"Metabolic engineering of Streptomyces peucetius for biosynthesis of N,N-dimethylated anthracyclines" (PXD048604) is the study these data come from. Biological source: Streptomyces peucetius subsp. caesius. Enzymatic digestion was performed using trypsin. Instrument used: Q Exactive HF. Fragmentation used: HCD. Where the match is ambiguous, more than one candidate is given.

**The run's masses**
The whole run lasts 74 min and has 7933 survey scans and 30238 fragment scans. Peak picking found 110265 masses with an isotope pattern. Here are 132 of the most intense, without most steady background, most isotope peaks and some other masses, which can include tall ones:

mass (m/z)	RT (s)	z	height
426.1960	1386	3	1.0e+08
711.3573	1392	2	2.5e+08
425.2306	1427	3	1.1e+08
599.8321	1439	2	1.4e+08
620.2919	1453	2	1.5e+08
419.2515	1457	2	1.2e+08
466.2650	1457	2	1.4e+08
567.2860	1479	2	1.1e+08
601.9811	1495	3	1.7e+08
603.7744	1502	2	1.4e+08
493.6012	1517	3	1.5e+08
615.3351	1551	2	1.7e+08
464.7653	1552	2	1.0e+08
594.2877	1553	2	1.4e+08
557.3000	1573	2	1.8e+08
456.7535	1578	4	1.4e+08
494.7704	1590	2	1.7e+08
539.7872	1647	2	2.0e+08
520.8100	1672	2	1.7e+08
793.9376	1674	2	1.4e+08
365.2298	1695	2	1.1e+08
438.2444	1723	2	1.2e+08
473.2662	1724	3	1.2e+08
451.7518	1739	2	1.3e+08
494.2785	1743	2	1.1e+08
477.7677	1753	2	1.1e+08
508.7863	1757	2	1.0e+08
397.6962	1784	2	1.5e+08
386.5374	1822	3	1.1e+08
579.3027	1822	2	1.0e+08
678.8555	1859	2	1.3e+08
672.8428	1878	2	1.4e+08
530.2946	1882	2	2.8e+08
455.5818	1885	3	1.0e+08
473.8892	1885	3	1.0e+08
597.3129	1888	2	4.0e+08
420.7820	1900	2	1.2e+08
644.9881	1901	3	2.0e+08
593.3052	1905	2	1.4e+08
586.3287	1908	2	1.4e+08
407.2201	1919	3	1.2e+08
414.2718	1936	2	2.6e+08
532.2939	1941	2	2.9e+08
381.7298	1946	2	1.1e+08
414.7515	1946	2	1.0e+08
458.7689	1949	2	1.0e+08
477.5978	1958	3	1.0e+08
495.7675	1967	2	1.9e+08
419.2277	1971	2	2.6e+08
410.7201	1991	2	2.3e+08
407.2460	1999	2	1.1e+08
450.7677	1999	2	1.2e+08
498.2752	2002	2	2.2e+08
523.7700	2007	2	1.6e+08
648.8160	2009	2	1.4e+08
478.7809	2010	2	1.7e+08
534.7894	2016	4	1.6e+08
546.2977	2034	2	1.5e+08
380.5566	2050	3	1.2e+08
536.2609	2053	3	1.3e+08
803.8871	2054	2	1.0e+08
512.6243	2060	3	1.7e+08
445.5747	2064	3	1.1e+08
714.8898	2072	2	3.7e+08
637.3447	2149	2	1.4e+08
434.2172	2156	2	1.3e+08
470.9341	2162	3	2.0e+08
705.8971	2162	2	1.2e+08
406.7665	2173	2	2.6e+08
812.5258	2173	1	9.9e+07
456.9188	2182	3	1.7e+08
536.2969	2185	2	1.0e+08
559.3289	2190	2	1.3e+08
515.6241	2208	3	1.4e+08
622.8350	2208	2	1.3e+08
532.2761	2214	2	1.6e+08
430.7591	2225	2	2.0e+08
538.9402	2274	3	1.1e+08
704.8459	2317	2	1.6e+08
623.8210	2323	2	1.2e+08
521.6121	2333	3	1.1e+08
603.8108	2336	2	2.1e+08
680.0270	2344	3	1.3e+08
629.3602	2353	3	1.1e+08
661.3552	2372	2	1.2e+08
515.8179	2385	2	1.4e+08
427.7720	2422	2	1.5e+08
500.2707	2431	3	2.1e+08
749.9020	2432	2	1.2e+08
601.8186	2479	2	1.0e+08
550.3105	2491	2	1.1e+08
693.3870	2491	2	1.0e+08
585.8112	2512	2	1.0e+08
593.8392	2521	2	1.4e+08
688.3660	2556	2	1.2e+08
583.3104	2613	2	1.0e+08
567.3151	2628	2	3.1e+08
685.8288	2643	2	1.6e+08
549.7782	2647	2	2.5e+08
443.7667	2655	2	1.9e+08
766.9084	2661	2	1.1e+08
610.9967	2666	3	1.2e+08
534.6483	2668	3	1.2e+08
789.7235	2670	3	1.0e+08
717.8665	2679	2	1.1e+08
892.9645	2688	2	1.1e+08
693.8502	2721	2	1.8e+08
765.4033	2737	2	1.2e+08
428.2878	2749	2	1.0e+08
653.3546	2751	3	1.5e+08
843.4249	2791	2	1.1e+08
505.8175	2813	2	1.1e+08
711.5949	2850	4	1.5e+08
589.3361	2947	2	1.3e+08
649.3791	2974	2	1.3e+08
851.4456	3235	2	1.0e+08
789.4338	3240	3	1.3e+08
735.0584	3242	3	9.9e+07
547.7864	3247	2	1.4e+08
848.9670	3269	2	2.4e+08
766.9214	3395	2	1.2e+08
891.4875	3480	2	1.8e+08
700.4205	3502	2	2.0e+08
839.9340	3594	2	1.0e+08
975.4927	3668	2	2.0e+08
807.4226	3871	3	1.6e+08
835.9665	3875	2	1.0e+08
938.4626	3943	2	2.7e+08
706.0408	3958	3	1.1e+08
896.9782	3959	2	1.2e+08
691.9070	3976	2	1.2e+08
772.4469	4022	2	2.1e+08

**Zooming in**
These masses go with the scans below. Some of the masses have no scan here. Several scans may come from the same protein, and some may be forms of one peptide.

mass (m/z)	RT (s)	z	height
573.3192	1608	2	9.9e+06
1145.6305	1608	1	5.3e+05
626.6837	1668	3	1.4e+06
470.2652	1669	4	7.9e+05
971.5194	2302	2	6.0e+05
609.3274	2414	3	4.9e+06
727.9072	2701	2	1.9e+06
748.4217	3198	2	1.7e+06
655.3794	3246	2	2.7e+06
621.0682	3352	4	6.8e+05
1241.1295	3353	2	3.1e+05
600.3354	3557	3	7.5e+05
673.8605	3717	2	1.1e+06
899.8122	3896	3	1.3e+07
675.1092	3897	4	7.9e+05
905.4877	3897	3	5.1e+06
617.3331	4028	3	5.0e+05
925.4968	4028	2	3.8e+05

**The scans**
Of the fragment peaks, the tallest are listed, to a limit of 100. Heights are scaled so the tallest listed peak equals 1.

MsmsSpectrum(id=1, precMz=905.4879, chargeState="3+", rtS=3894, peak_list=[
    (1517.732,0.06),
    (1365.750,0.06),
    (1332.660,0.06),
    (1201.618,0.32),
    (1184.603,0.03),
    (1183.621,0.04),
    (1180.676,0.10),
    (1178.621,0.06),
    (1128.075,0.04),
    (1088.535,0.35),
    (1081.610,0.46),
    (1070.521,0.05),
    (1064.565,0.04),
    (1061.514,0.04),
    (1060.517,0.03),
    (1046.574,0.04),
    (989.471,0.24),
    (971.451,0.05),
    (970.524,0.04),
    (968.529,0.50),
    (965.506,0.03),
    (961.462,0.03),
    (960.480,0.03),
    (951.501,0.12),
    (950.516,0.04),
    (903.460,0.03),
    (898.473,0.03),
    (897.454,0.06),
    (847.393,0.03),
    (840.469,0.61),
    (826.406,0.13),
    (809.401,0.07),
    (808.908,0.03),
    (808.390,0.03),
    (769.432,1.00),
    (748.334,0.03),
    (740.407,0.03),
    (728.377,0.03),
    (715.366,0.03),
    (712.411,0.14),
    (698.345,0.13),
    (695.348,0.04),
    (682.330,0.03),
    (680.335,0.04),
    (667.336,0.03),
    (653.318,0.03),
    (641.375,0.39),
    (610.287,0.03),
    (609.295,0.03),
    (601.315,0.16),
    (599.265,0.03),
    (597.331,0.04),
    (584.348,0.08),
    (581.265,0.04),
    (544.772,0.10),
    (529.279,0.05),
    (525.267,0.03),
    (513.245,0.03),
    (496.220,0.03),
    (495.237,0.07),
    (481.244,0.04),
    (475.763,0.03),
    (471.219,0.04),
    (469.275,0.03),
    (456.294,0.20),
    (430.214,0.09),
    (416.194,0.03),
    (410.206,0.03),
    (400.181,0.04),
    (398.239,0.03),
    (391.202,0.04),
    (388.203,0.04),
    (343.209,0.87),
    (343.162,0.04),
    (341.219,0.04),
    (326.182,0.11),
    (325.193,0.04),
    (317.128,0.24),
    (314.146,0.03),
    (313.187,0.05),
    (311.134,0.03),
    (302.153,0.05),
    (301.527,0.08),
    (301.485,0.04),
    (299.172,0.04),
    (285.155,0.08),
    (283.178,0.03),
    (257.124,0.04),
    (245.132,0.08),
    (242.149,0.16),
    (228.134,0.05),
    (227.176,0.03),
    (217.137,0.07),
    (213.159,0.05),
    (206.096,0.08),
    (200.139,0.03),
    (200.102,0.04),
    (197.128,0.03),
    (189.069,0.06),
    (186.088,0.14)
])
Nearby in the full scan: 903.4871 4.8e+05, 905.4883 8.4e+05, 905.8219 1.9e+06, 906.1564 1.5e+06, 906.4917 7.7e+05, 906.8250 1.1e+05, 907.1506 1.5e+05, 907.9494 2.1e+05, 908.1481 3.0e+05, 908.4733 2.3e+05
Peak assignments: 186.088 = internal GQ, 200.102 = internal QA, 200.139 = internal QV-CO, 213.159 = internal VI, 228.134 = internal QV, 242.149 = b3, 257.124 = internal QAG, 285.155 = internal GQV, 299.172 = b4, 313.187 = internal LQA, 314.146 = internal GAGQ, 326.182 = y3-NH3, 341.219 = internal QVL, 343.162 = internal DQV, 343.209 = y3, 398.239 = internal GQVL, 400.181 = internal GDQV, 456.294 = y4, 469.275 = internal QVLQ, 471.219 = b6, 581.265 = b7-H2O, 584.348 = y5, 641.375 = y6, 680.335 = b8-H2O, 698.345 = b8, 712.411 = y7, 769.432 = y8, 808.390 = b9-H2O, 809.401 = b9-H2O isotope, 826.406 = b9, 840.469 = y9, 951.501 = y10-NH3, 968.529 = y10, 971.451 = b10-H2O, 989.471 = b10, 1070.521 = b11-H2O, 1081.610 = y11, 1088.535 = b11, 1180.676 = y12, 1183.621 = b12-H2O, 1184.603 = b12-NH3, 1201.618 = b12, 1365.750 = y14
Hits:
  AGIGGDQVQYVIM[+15.9949]GQVLQAGAGQIPAR selected as M+1 [very likely]

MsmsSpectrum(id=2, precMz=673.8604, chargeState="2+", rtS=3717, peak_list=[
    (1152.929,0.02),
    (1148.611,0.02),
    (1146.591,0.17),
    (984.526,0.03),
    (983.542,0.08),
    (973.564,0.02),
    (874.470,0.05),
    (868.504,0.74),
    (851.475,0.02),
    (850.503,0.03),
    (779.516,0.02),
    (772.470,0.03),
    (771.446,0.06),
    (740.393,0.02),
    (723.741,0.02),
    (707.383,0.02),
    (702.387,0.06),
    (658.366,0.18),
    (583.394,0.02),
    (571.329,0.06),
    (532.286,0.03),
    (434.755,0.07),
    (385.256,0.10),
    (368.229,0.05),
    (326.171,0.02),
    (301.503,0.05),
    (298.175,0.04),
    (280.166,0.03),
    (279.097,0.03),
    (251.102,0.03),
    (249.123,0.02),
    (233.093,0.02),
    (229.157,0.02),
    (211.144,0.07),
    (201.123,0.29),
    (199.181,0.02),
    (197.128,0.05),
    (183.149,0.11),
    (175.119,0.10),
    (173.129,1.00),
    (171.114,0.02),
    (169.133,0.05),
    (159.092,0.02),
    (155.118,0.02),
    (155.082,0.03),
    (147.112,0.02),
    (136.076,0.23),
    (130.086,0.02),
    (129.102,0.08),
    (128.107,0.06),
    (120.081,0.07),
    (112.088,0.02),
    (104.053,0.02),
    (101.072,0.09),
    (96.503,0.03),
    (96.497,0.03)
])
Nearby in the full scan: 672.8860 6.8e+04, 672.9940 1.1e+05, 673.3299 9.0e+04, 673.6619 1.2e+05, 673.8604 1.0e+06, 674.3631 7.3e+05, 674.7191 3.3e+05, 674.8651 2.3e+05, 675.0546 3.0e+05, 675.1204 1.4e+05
Peak assignments: 112.088 = immonium R-NH3, 136.076 = immonium Y, 159.092 = immonium W, 173.129 = a2, 175.119 = y1, 183.149 = internal PL-CO, 201.123 = b2, 211.144 = internal PL, 251.102 = internal YD-CO, 279.097 = internal YD, 280.166 = internal PLS-H2O, 298.175 = internal PLS, 326.171 = internal DPL, 368.229 = y3-NH3, 385.256 = y3, 434.755 = y7^2, 571.329 = y4, 658.366 = y5, 771.446 = y6, 851.475 = y7-NH3, 868.504 = y7, 1146.591 = y9
Hits:
  TVYDPLSWPLR [near certain]

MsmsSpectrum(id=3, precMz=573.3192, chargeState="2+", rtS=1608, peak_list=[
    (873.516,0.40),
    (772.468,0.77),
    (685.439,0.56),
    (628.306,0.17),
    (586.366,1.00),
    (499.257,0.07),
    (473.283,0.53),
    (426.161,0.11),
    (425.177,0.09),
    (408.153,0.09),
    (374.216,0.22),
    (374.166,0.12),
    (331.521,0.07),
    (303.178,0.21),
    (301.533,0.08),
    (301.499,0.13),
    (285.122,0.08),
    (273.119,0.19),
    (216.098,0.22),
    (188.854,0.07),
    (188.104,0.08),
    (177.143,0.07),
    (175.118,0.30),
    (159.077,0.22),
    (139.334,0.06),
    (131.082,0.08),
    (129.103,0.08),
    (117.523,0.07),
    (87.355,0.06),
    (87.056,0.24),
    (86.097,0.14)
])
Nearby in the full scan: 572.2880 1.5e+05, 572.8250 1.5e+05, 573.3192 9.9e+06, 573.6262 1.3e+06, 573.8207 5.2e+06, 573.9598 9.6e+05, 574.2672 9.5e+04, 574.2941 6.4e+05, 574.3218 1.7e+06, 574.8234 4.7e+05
Peak assignments: 86.097 = immonium L/I, 87.056 = immonium N, 131.082 = a2, 159.077 = b2, 175.118 = y1, 188.104 = internal NT-CO, 216.098 = internal NT, 273.119 = b3, 303.178 = y3, 374.166 = b4, 374.216 = y4, 473.283 = y5, 586.366 = y6, 685.439 = y7, 772.468 = y8, 873.516 = y9
Hits:
  TGNTSVIVAGAR [near certain]

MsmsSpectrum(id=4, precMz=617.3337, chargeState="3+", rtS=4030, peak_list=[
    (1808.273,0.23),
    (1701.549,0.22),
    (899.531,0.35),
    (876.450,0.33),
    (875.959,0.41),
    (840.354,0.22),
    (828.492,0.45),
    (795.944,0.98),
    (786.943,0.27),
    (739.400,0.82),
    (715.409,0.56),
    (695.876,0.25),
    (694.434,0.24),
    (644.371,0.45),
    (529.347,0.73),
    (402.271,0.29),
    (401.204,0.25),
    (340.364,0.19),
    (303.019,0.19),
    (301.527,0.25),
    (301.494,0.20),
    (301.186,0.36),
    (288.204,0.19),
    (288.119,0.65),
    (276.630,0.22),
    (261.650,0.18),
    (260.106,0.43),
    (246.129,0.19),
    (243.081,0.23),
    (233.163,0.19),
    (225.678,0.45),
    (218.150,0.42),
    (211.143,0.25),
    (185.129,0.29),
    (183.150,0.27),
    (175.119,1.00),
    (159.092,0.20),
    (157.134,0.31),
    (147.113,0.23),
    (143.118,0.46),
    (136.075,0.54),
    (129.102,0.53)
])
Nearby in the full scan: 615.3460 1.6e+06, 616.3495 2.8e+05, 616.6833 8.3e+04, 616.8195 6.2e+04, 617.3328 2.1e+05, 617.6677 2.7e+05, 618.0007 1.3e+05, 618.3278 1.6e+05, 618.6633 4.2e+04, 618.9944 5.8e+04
Peak assignments: 157.134 = internal AI-CO, 175.119 = y1, 185.129 = internal AI, 260.106 = b2, 288.204 = y2, 529.347 = y4, 644.371 = y5, 715.409 = y6, 739.400 = y14^2, 786.943 = y15-H2O^2, 795.944 = y15^2, 828.492 = y7, 875.959 = y16^2, 899.531 = y8
Hits:
  VC[+57.0215]LSGLDAIALADQLIR with a sodium ion in place of a proton (+21.982 Da); the site is not settled [very likely]

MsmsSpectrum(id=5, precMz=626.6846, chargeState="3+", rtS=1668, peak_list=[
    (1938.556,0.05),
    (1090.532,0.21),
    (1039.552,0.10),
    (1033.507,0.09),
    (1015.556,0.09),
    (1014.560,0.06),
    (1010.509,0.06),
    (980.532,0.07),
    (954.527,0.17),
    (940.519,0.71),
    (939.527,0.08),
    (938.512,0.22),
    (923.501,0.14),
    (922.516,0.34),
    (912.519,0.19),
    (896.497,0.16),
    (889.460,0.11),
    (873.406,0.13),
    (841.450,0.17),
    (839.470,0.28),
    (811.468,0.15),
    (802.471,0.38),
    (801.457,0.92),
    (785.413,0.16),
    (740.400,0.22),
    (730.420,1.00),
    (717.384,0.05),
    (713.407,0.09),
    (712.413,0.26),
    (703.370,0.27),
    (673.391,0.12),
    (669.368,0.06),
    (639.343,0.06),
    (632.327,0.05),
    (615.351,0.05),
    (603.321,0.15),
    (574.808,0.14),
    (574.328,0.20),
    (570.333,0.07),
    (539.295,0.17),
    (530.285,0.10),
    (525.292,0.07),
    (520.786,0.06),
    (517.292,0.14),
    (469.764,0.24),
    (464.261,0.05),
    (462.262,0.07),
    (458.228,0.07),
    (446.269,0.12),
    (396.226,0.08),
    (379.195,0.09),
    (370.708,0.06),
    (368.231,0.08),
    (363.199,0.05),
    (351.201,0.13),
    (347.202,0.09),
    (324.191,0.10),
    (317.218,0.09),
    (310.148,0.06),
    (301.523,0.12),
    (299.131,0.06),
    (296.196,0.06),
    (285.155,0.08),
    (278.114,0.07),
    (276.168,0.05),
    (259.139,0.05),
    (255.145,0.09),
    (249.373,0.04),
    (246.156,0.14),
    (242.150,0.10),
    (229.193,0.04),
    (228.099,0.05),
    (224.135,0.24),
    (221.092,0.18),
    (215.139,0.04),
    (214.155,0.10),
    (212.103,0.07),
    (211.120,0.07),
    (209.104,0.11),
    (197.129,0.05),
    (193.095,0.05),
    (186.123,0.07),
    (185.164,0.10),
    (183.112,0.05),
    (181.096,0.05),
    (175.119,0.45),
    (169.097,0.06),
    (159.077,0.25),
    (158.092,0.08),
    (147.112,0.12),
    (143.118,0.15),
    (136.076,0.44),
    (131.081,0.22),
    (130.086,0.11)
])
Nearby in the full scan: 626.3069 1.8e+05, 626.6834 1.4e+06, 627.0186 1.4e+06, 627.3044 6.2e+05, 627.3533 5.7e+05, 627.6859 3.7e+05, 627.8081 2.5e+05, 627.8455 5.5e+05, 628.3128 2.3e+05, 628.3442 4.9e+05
Peak assignments: 131.081 = a2, 158.092 = y1-NH3, 159.077 = b2, 175.119 = y1, 209.104 = internal HA, 259.139 = y2-NH3, 276.168 = y2, 285.155 = internal GVQ, 310.148 = internal THA, 347.202 = y3, 370.708 = b8^2, 446.269 = y4, 469.764 = y9^2, 530.285 = b11-H2O^2, 539.295 = b11^2, 574.328 = y5, 574.808 = b12^2, 603.321 = b13^2, 669.368 = b7, 673.391 = y6, 712.413 = y7-H2O, 713.407 = y7-NH3, 730.420 = y7, 740.400 = b8, 801.457 = y8, 839.470 = b9, 912.519 = a10, 922.516 = b10-H2O, 923.501 = b10-NH3, 938.512 = y9, 940.519 = b10, 1039.552 = y10
Hits:
  SAGSRPIAVTHAGVQVATR [near certain]

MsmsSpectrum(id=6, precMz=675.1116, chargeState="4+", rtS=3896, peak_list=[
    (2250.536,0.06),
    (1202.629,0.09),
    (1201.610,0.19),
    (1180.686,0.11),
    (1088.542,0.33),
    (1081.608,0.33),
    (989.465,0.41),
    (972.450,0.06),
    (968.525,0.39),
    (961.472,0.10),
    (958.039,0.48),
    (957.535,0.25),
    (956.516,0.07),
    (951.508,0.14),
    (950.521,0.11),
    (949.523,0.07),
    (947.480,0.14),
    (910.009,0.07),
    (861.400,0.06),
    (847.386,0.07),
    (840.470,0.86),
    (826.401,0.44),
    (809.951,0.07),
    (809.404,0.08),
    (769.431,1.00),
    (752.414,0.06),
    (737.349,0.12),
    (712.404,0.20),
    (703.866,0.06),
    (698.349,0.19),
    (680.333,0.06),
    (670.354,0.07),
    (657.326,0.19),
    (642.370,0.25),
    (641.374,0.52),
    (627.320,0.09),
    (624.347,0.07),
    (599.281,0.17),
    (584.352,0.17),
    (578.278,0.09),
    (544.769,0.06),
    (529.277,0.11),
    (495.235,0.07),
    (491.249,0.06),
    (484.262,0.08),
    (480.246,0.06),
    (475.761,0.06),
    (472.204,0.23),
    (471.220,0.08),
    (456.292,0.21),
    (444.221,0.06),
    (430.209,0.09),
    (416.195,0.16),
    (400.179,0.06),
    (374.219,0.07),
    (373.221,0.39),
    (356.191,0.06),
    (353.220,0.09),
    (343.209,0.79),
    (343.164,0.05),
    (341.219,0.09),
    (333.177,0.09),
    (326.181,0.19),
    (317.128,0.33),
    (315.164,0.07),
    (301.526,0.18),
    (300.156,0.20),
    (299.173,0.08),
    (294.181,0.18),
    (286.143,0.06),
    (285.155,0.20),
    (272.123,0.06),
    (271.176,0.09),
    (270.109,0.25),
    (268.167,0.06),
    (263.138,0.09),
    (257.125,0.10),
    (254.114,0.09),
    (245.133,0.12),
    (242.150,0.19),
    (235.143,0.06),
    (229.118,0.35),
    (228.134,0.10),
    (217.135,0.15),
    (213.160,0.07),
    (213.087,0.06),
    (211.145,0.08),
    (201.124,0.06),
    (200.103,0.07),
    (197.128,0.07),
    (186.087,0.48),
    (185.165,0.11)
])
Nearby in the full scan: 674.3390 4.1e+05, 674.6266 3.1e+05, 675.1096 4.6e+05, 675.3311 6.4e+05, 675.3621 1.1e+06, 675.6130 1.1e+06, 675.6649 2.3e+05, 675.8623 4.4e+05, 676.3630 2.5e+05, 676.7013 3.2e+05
Peak assignments: 185.165 = internal VI-CO, 186.087 = internal GQ, 200.103 = internal QA, 211.145 = internal IP, 213.160 = internal VI, 217.135 = internal IM-CO, 228.134 = internal QV, 235.143 = internal YV-CO, 242.150 = b3, 245.133 = internal IM, 257.125 = internal QAG, 263.138 = internal YV, 271.176 = a4, 285.155 = internal GQV, 299.173 = b4, 317.128 = internal MGQ, 326.181 = y3-NH3, 341.219 = internal QVL, 343.164 = internal DQV, 343.209 = y3, 356.191 = b5, 400.179 = internal GDQV, 416.195 = internal MGQV, 430.209 = internal IMGQ, 456.292 = y4, 471.220 = b6, 584.352 = y5, 599.281 = b7, 624.347 = y6-NH3, 641.374 = y6, 670.354 = a8, 680.333 = b8-H2O, 698.349 = b8, 712.404 = y7, 752.414 = y8-NH3, 769.431 = y8, 826.401 = b9, 840.470 = y9, 951.508 = y10-NH3, 961.472 = a10, 968.525 = y10, 972.450 = b10-NH3, 989.465 = b10, 1081.608 = y11, 1088.542 = b11, 1180.686 = y12, 1201.610 = b12
Hits:
  AGIGGDQVQYVIMGQVLQAGAGQIPAR [near certain]

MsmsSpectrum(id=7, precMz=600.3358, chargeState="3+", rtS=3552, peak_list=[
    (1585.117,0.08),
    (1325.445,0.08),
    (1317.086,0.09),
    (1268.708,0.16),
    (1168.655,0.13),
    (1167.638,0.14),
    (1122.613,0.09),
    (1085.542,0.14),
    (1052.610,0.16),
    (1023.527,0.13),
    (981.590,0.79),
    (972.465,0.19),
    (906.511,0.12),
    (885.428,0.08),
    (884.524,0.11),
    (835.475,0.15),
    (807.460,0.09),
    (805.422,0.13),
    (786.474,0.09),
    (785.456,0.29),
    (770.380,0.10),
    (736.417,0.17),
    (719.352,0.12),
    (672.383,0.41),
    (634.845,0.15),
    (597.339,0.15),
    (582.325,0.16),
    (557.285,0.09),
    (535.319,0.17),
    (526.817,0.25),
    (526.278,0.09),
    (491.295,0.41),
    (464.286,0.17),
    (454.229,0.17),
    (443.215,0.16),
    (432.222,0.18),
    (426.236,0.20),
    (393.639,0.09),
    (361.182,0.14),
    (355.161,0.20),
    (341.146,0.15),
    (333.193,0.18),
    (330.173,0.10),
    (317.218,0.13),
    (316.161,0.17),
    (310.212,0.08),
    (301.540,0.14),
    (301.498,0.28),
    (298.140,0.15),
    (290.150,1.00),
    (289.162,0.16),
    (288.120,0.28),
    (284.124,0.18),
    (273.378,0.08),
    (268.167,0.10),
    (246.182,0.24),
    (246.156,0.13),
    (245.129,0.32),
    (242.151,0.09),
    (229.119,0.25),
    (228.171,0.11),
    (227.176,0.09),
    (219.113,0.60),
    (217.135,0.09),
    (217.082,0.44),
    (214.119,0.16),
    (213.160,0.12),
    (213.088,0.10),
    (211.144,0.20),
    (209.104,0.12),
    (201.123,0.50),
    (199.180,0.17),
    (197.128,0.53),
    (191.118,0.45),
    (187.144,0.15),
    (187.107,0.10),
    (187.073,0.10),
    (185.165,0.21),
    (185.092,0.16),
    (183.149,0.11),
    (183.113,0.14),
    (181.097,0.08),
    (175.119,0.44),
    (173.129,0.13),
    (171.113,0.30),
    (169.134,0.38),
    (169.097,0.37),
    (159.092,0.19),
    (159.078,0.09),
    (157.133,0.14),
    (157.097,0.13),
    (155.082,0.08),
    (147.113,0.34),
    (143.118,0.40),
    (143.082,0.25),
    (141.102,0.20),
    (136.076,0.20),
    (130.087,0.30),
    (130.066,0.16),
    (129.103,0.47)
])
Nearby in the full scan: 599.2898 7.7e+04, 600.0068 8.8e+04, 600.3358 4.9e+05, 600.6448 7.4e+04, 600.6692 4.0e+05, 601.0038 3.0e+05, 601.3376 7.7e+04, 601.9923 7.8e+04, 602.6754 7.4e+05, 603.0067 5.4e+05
Peak assignments: 129.103 = y1-H2O, 130.087 = y1-NH3, 143.082 = b2, 147.113 = y1, 228.171 = y2-H2O, 242.151 = internal AAV, 246.182 = y2, 268.167 = y5^2, 284.124 = internal DAP, 288.120 = internal TDA, 290.150 = b3, 310.212 = internal PVL, 317.218 = y3, 333.193 = a4, 361.182 = b4, 432.222 = b5, 464.286 = y4, 491.295 = y9^2, 526.817 = y10^2, 535.319 = y5, 634.845 = y12^2, 672.383 = y6, 785.456 = y7, 884.524 = y8, 981.590 = y9, 1052.610 = y10, 1167.638 = y11, 1268.708 = y12
Hits:
  AAFAAVTDAPVLHAFAVK [near certain]

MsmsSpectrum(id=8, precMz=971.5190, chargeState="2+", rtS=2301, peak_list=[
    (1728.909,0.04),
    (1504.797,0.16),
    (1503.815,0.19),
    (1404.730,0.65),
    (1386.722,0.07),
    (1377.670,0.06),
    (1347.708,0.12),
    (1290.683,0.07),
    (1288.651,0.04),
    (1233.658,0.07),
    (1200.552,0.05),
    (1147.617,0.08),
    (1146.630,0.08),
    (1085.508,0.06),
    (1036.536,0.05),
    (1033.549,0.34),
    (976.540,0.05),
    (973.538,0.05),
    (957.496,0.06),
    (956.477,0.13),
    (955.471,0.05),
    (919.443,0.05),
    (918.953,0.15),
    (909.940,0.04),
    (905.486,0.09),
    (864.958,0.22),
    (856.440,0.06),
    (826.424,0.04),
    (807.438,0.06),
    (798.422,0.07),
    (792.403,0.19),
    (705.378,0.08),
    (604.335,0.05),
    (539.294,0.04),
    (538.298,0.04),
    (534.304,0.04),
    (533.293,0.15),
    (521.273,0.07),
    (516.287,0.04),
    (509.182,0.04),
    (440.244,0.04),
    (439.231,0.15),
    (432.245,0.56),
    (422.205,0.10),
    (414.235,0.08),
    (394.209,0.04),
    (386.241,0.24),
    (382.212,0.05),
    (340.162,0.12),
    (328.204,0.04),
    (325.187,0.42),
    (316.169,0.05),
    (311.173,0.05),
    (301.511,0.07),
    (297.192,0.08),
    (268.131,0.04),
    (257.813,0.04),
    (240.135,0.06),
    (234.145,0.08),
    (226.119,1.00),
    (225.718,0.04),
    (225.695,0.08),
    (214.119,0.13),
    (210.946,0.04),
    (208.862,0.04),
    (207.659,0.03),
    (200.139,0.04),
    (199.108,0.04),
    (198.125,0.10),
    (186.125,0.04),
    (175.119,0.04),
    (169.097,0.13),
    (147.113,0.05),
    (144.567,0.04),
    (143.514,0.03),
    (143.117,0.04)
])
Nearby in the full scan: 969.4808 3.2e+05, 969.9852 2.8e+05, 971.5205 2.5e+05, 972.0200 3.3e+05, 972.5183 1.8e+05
Peak assignments: 147.113 = y1, 186.125 = a2, 198.125 = internal PQ-CO, 199.108 = internal TP, 214.119 = b2, 226.119 = internal PQ, 234.145 = y2, 311.173 = b3, 325.187 = internal PQV, 340.162 = internal NPQ, 414.235 = y4-H2O, 422.205 = b4-NH3, 432.245 = y4, 439.231 = b4, 521.273 = b5-NH3, 533.293 = y5, 538.298 = b5, 604.335 = y6, 705.378 = y7, 792.403 = y8, 807.438 = y18-H2O^2, 856.440 = y19-NH3^2, 864.958 = y19^2, 905.486 = y9, 976.540 = y10, 1033.549 = y11, 1146.630 = y12, 1233.658 = y13, 1290.683 = y14, 1347.708 = y15, 1386.722 = y16-H2O, 1404.730 = y16, 1503.815 = y17, 1728.909 = y19
Hits:
  VNPQVGGGSIGALSTATPTSK [near certain]

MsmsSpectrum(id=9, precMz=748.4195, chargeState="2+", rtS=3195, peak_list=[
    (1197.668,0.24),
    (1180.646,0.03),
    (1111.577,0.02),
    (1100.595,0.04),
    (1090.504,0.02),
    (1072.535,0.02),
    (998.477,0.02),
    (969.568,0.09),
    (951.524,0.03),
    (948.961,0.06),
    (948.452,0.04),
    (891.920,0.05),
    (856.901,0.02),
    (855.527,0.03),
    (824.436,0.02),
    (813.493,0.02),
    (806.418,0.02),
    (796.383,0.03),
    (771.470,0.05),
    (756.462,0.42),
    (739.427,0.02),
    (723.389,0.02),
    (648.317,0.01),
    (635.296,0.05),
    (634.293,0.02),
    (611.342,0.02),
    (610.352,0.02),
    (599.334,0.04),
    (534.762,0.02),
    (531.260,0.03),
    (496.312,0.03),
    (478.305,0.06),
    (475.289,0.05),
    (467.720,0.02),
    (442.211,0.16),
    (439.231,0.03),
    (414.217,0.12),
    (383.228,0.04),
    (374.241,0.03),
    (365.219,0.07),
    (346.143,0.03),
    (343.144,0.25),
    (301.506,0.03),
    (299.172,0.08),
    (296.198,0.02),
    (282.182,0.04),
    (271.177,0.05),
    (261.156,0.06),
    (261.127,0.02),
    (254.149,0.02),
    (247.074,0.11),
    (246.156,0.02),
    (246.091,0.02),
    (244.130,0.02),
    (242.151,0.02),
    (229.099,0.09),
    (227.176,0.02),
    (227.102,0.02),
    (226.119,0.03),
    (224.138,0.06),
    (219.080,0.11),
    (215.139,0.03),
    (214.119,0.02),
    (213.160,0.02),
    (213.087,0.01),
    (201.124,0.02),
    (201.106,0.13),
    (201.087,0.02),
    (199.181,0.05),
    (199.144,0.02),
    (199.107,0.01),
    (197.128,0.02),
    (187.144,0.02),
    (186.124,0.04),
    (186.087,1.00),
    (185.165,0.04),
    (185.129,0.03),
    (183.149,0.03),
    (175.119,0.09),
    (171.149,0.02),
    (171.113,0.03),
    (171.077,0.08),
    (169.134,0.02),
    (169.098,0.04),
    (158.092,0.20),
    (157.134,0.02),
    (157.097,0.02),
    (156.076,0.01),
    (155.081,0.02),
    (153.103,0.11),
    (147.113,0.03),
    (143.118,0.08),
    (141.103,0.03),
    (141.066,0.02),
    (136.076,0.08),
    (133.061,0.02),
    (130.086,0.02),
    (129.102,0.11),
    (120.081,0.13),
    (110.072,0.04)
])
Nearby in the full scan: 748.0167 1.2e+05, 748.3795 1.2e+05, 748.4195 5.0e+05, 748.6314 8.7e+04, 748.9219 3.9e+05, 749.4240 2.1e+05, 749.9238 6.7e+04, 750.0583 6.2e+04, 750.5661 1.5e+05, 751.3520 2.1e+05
Peak assignments: 129.102 = y1-H2O, 130.086 = y1-NH3, 141.103 = internal PA-CO, 143.118 = internal GI-CO, 147.113 = y1, 157.134 = internal AL-CO, 158.092 = a2, 169.098 = internal PA, 169.134 = internal VP-CO, 171.113 = internal GI, 185.129 = internal AL, 186.087 = b2, 186.124 = internal NV-CO, 187.144 = internal LT-CO, 197.128 = internal VP, 201.106 = internal PM-CO, 214.119 = internal NV, 215.139 = internal LT, 229.099 = internal PM, 244.130 = y2-NH3, 246.091 = internal MN, 261.156 = y2, 271.177 = a3, 282.182 = internal PAL, 299.172 = b3, 343.144 = internal PMN, 374.241 = y3, 383.228 = internal PALT, 442.211 = internal PMNV, 475.289 = y4, 496.312 = internal PALTI, 599.334 = y11^2, 610.352 = internal PALTIN, 756.462 = y7, 855.527 = y8, 969.568 = y9, 1180.646 = y11-NH3, 1197.668 = y11
Hits:
  [+57.0215]-AGIPMNVPALTINK [likely]

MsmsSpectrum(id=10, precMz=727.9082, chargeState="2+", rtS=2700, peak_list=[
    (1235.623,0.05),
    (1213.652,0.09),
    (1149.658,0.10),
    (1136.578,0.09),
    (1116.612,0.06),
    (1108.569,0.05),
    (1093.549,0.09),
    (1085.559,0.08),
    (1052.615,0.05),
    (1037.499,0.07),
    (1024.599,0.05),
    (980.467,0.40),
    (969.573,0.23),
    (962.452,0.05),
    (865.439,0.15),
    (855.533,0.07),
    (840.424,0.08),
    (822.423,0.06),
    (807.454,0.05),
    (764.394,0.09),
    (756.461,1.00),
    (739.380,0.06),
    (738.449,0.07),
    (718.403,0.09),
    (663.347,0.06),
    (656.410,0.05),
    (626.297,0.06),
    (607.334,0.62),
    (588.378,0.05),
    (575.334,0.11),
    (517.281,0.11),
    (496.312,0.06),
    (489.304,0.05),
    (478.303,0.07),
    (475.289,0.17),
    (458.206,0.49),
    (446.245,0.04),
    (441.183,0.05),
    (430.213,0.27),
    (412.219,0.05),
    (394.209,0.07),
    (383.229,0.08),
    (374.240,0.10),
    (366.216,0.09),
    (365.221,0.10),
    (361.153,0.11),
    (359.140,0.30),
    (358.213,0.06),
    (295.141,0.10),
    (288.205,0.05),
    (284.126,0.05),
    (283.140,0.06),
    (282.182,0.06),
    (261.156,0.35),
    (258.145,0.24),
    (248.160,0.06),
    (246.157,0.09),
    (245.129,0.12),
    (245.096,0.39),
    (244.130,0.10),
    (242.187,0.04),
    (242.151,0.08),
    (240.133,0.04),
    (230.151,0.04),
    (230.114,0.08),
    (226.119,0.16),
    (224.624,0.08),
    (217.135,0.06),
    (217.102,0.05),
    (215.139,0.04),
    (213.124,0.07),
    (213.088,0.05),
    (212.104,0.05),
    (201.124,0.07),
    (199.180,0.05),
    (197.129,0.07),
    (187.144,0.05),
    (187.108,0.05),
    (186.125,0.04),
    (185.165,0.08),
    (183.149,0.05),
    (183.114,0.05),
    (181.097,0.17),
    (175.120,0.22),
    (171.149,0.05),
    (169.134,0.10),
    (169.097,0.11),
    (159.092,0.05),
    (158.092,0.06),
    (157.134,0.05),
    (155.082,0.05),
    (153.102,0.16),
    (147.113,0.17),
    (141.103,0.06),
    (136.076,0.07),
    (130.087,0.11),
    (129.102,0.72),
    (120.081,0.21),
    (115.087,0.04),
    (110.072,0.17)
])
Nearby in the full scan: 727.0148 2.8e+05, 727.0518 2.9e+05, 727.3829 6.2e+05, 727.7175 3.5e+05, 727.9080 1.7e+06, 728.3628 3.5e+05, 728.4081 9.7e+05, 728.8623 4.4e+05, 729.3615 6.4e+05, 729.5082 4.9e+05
Peak assignments: 129.102 = y1-H2O, 130.087 = y1-NH3, 147.113 = y1, 242.151 = b3, 244.130 = y2-NH3, 261.156 = y2, 282.182 = internal PAL, 359.140 = internal PM[+15.9949]N, 361.153 = internal M[+15.9949]NV, 374.240 = y3, 383.229 = internal PALT, 458.206 = internal PM[+15.9949]NV, 475.289 = y4, 496.312 = internal PALTI, 575.334 = y11-CH4SO^2, 588.378 = y5, 607.334 = y11^2, 626.297 = internal PM[+15.9949]NVPA, 738.449 = y7-H2O, 756.461 = y7, 855.533 = y8, 969.573 = y9, 1052.615 = y10-CH4SO, 1116.612 = y10, 1149.658 = y11-CH4SO, 1213.652 = y11
Hits:
  AGIPM[+15.9949]NVPALTINK [near certain]

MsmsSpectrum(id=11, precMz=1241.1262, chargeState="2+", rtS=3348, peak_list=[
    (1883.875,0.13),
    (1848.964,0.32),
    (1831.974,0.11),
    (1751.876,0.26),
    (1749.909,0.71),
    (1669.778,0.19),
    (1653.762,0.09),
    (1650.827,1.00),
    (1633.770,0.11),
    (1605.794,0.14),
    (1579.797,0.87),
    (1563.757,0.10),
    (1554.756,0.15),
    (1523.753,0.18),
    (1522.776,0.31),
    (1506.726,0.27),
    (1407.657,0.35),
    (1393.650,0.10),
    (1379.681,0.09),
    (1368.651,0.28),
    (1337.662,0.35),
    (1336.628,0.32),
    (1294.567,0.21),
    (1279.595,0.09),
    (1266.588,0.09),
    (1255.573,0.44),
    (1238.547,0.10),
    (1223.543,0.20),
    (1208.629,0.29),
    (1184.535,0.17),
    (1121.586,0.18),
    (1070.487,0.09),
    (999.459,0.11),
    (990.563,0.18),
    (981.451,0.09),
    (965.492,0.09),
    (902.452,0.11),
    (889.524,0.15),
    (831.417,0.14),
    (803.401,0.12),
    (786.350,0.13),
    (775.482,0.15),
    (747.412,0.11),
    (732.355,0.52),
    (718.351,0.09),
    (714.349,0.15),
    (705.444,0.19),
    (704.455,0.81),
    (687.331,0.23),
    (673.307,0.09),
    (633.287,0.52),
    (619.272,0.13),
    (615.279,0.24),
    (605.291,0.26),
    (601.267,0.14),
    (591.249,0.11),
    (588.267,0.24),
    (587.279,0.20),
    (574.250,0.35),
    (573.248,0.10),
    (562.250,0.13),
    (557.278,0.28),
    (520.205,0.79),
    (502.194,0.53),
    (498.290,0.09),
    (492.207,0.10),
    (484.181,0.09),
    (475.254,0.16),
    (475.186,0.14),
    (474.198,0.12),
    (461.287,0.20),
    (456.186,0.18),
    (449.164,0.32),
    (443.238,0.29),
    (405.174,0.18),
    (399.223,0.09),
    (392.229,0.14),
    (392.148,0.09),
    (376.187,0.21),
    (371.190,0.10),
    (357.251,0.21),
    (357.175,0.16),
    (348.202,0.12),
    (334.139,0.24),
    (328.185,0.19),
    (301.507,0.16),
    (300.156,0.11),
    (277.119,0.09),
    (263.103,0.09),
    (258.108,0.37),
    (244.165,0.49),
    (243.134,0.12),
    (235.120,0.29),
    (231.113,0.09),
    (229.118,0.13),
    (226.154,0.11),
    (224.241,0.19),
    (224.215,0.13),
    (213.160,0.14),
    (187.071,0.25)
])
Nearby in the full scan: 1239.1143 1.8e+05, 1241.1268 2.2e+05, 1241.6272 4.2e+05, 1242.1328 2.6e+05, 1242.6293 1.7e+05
Peak assignments: 187.071 = internal GE, 213.160 = internal IV, 226.154 = y2-H2O, 229.118 = internal DI, 235.120 = internal PH, 244.165 = y2, 258.108 = b3, 263.103 = internal FD, 277.119 = internal EF, 328.185 = internal DIV, 334.139 = internal GEF, 348.202 = internal PHL, 357.251 = y3, 376.187 = internal FDI, 392.148 = internal EFD, 405.174 = b4, 449.164 = internal GEFD, 461.287 = internal PHLL, 475.254 = internal FDIV, 492.207 = a5, 502.194 = b5-H2O, 520.205 = b5, 605.291 = a6, 615.279 = b6-H2O, 633.287 = b6, 704.455 = y6, 714.349 = b7-H2O, 732.355 = b7, 775.482 = y7, 831.417 = b8, 889.524 = y8, 902.452 = b9, 990.563 = y9, 1208.629 = y11, 1255.573 = b13-H2O, 1337.662 = y12, 1522.776 = y14, 1579.797 = y15, 1633.770 = y16-NH3, 1650.827 = y16, 1749.909 = y17, 1848.964 = y18
Hits:
  AGEFDIVVAGGQESMTNAPHLLPK [near certain]

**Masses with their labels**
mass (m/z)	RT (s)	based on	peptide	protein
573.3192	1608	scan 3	TGNTSVIVAGAR	Probable acetyl-CoA acetyltransferase (A0ABY6IBR1)
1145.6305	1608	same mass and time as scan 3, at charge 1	TGNTSVIVAGAR	Probable acetyl-CoA acetyltransferase (A0ABY6IBR1)
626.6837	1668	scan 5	SAGSRPIAVTHAGVQVATR	Diaminopimelate decarboxylase (A0ABY6I671)
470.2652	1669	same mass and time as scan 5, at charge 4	SAGSRPIAVTHAGVQVATR	Diaminopimelate decarboxylase (A0ABY6I671)
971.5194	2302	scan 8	VNPQVGGGSIGALSTATPTSK	Diaminopimelate decarboxylase (A0ABY6I671)
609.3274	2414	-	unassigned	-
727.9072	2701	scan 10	AGIPM[+15.9949]NVPALTINK	Probable acetyl-CoA acetyltransferase (A0ABY6IBR1)
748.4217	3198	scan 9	[+57.0215]-AGIPMNVPALTINK (uncertain)	Probable acetyl-CoA acetyltransferase (A0ABY6IBR1), if the peptide is right
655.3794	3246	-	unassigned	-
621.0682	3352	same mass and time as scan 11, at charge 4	AGEFDIVVAGGQESMTNAPHLLPK	Probable acetyl-CoA acetyltransferase (A0ABY6IBR1)
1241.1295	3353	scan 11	AGEFDIVVAGGQESMTNAPHLLPK	Probable acetyl-CoA acetyltransferase (A0ABY6IBR1)
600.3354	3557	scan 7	AAFAAVTDAPVLHAFAVK	Diaminopimelate decarboxylase (A0ABY6I671)
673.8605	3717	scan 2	TVYDPLSWPLR	Diaminopimelate decarboxylase (A0ABY6I671)
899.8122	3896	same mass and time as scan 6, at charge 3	AGIGGDQVQYVIMGQVLQAGAGQIPAR	Probable acetyl-CoA acetyltransferase (A0ABY6IBR1)
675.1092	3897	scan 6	AGIGGDQVQYVIMGQVLQAGAGQIPAR	Probable acetyl-CoA acetyltransferase (A0ABY6IBR1)
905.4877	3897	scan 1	AGIGGDQVQYVIM[+15.9949]GQVLQAGAGQIPAR selected as M+1	Probable acetyl-CoA acetyltransferase (A0ABY6IBR1)
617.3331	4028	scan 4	VC[+57.0215]LSGLDAIALADQLIR + a sodium ion in place of a proton (+21.982 Da) (site open)	Probable acetyl-CoA acetyltransferase (A0ABY6IBR1)
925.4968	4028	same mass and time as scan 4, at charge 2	VC[+57.0215]LSGLDAIALADQLIR and a sodium ion in place of a proton (+21.982 Da), position not fixed by the fragments	Probable acetyl-CoA acetyltransferase (A0ABY6IBR1)

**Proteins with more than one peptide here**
- Scans 1, 3, 4, 6, 10 and 11: 5 peptides of Probable acetyl-CoA acetyltransferase (OGH68_25190, A0ABY6IBR1). These scans cover residues 5-16, 46-72 and 78-132 of its 400 residues. Scan 9 may belong here too.
- Scans 2, 5, 7 and 8: 4 peptides of Diaminopimelate decarboxylase (OGH68_14110, A0ABY6I671). These scans cover residues 43-60, 149-169 and 300-329 of its 438 residues.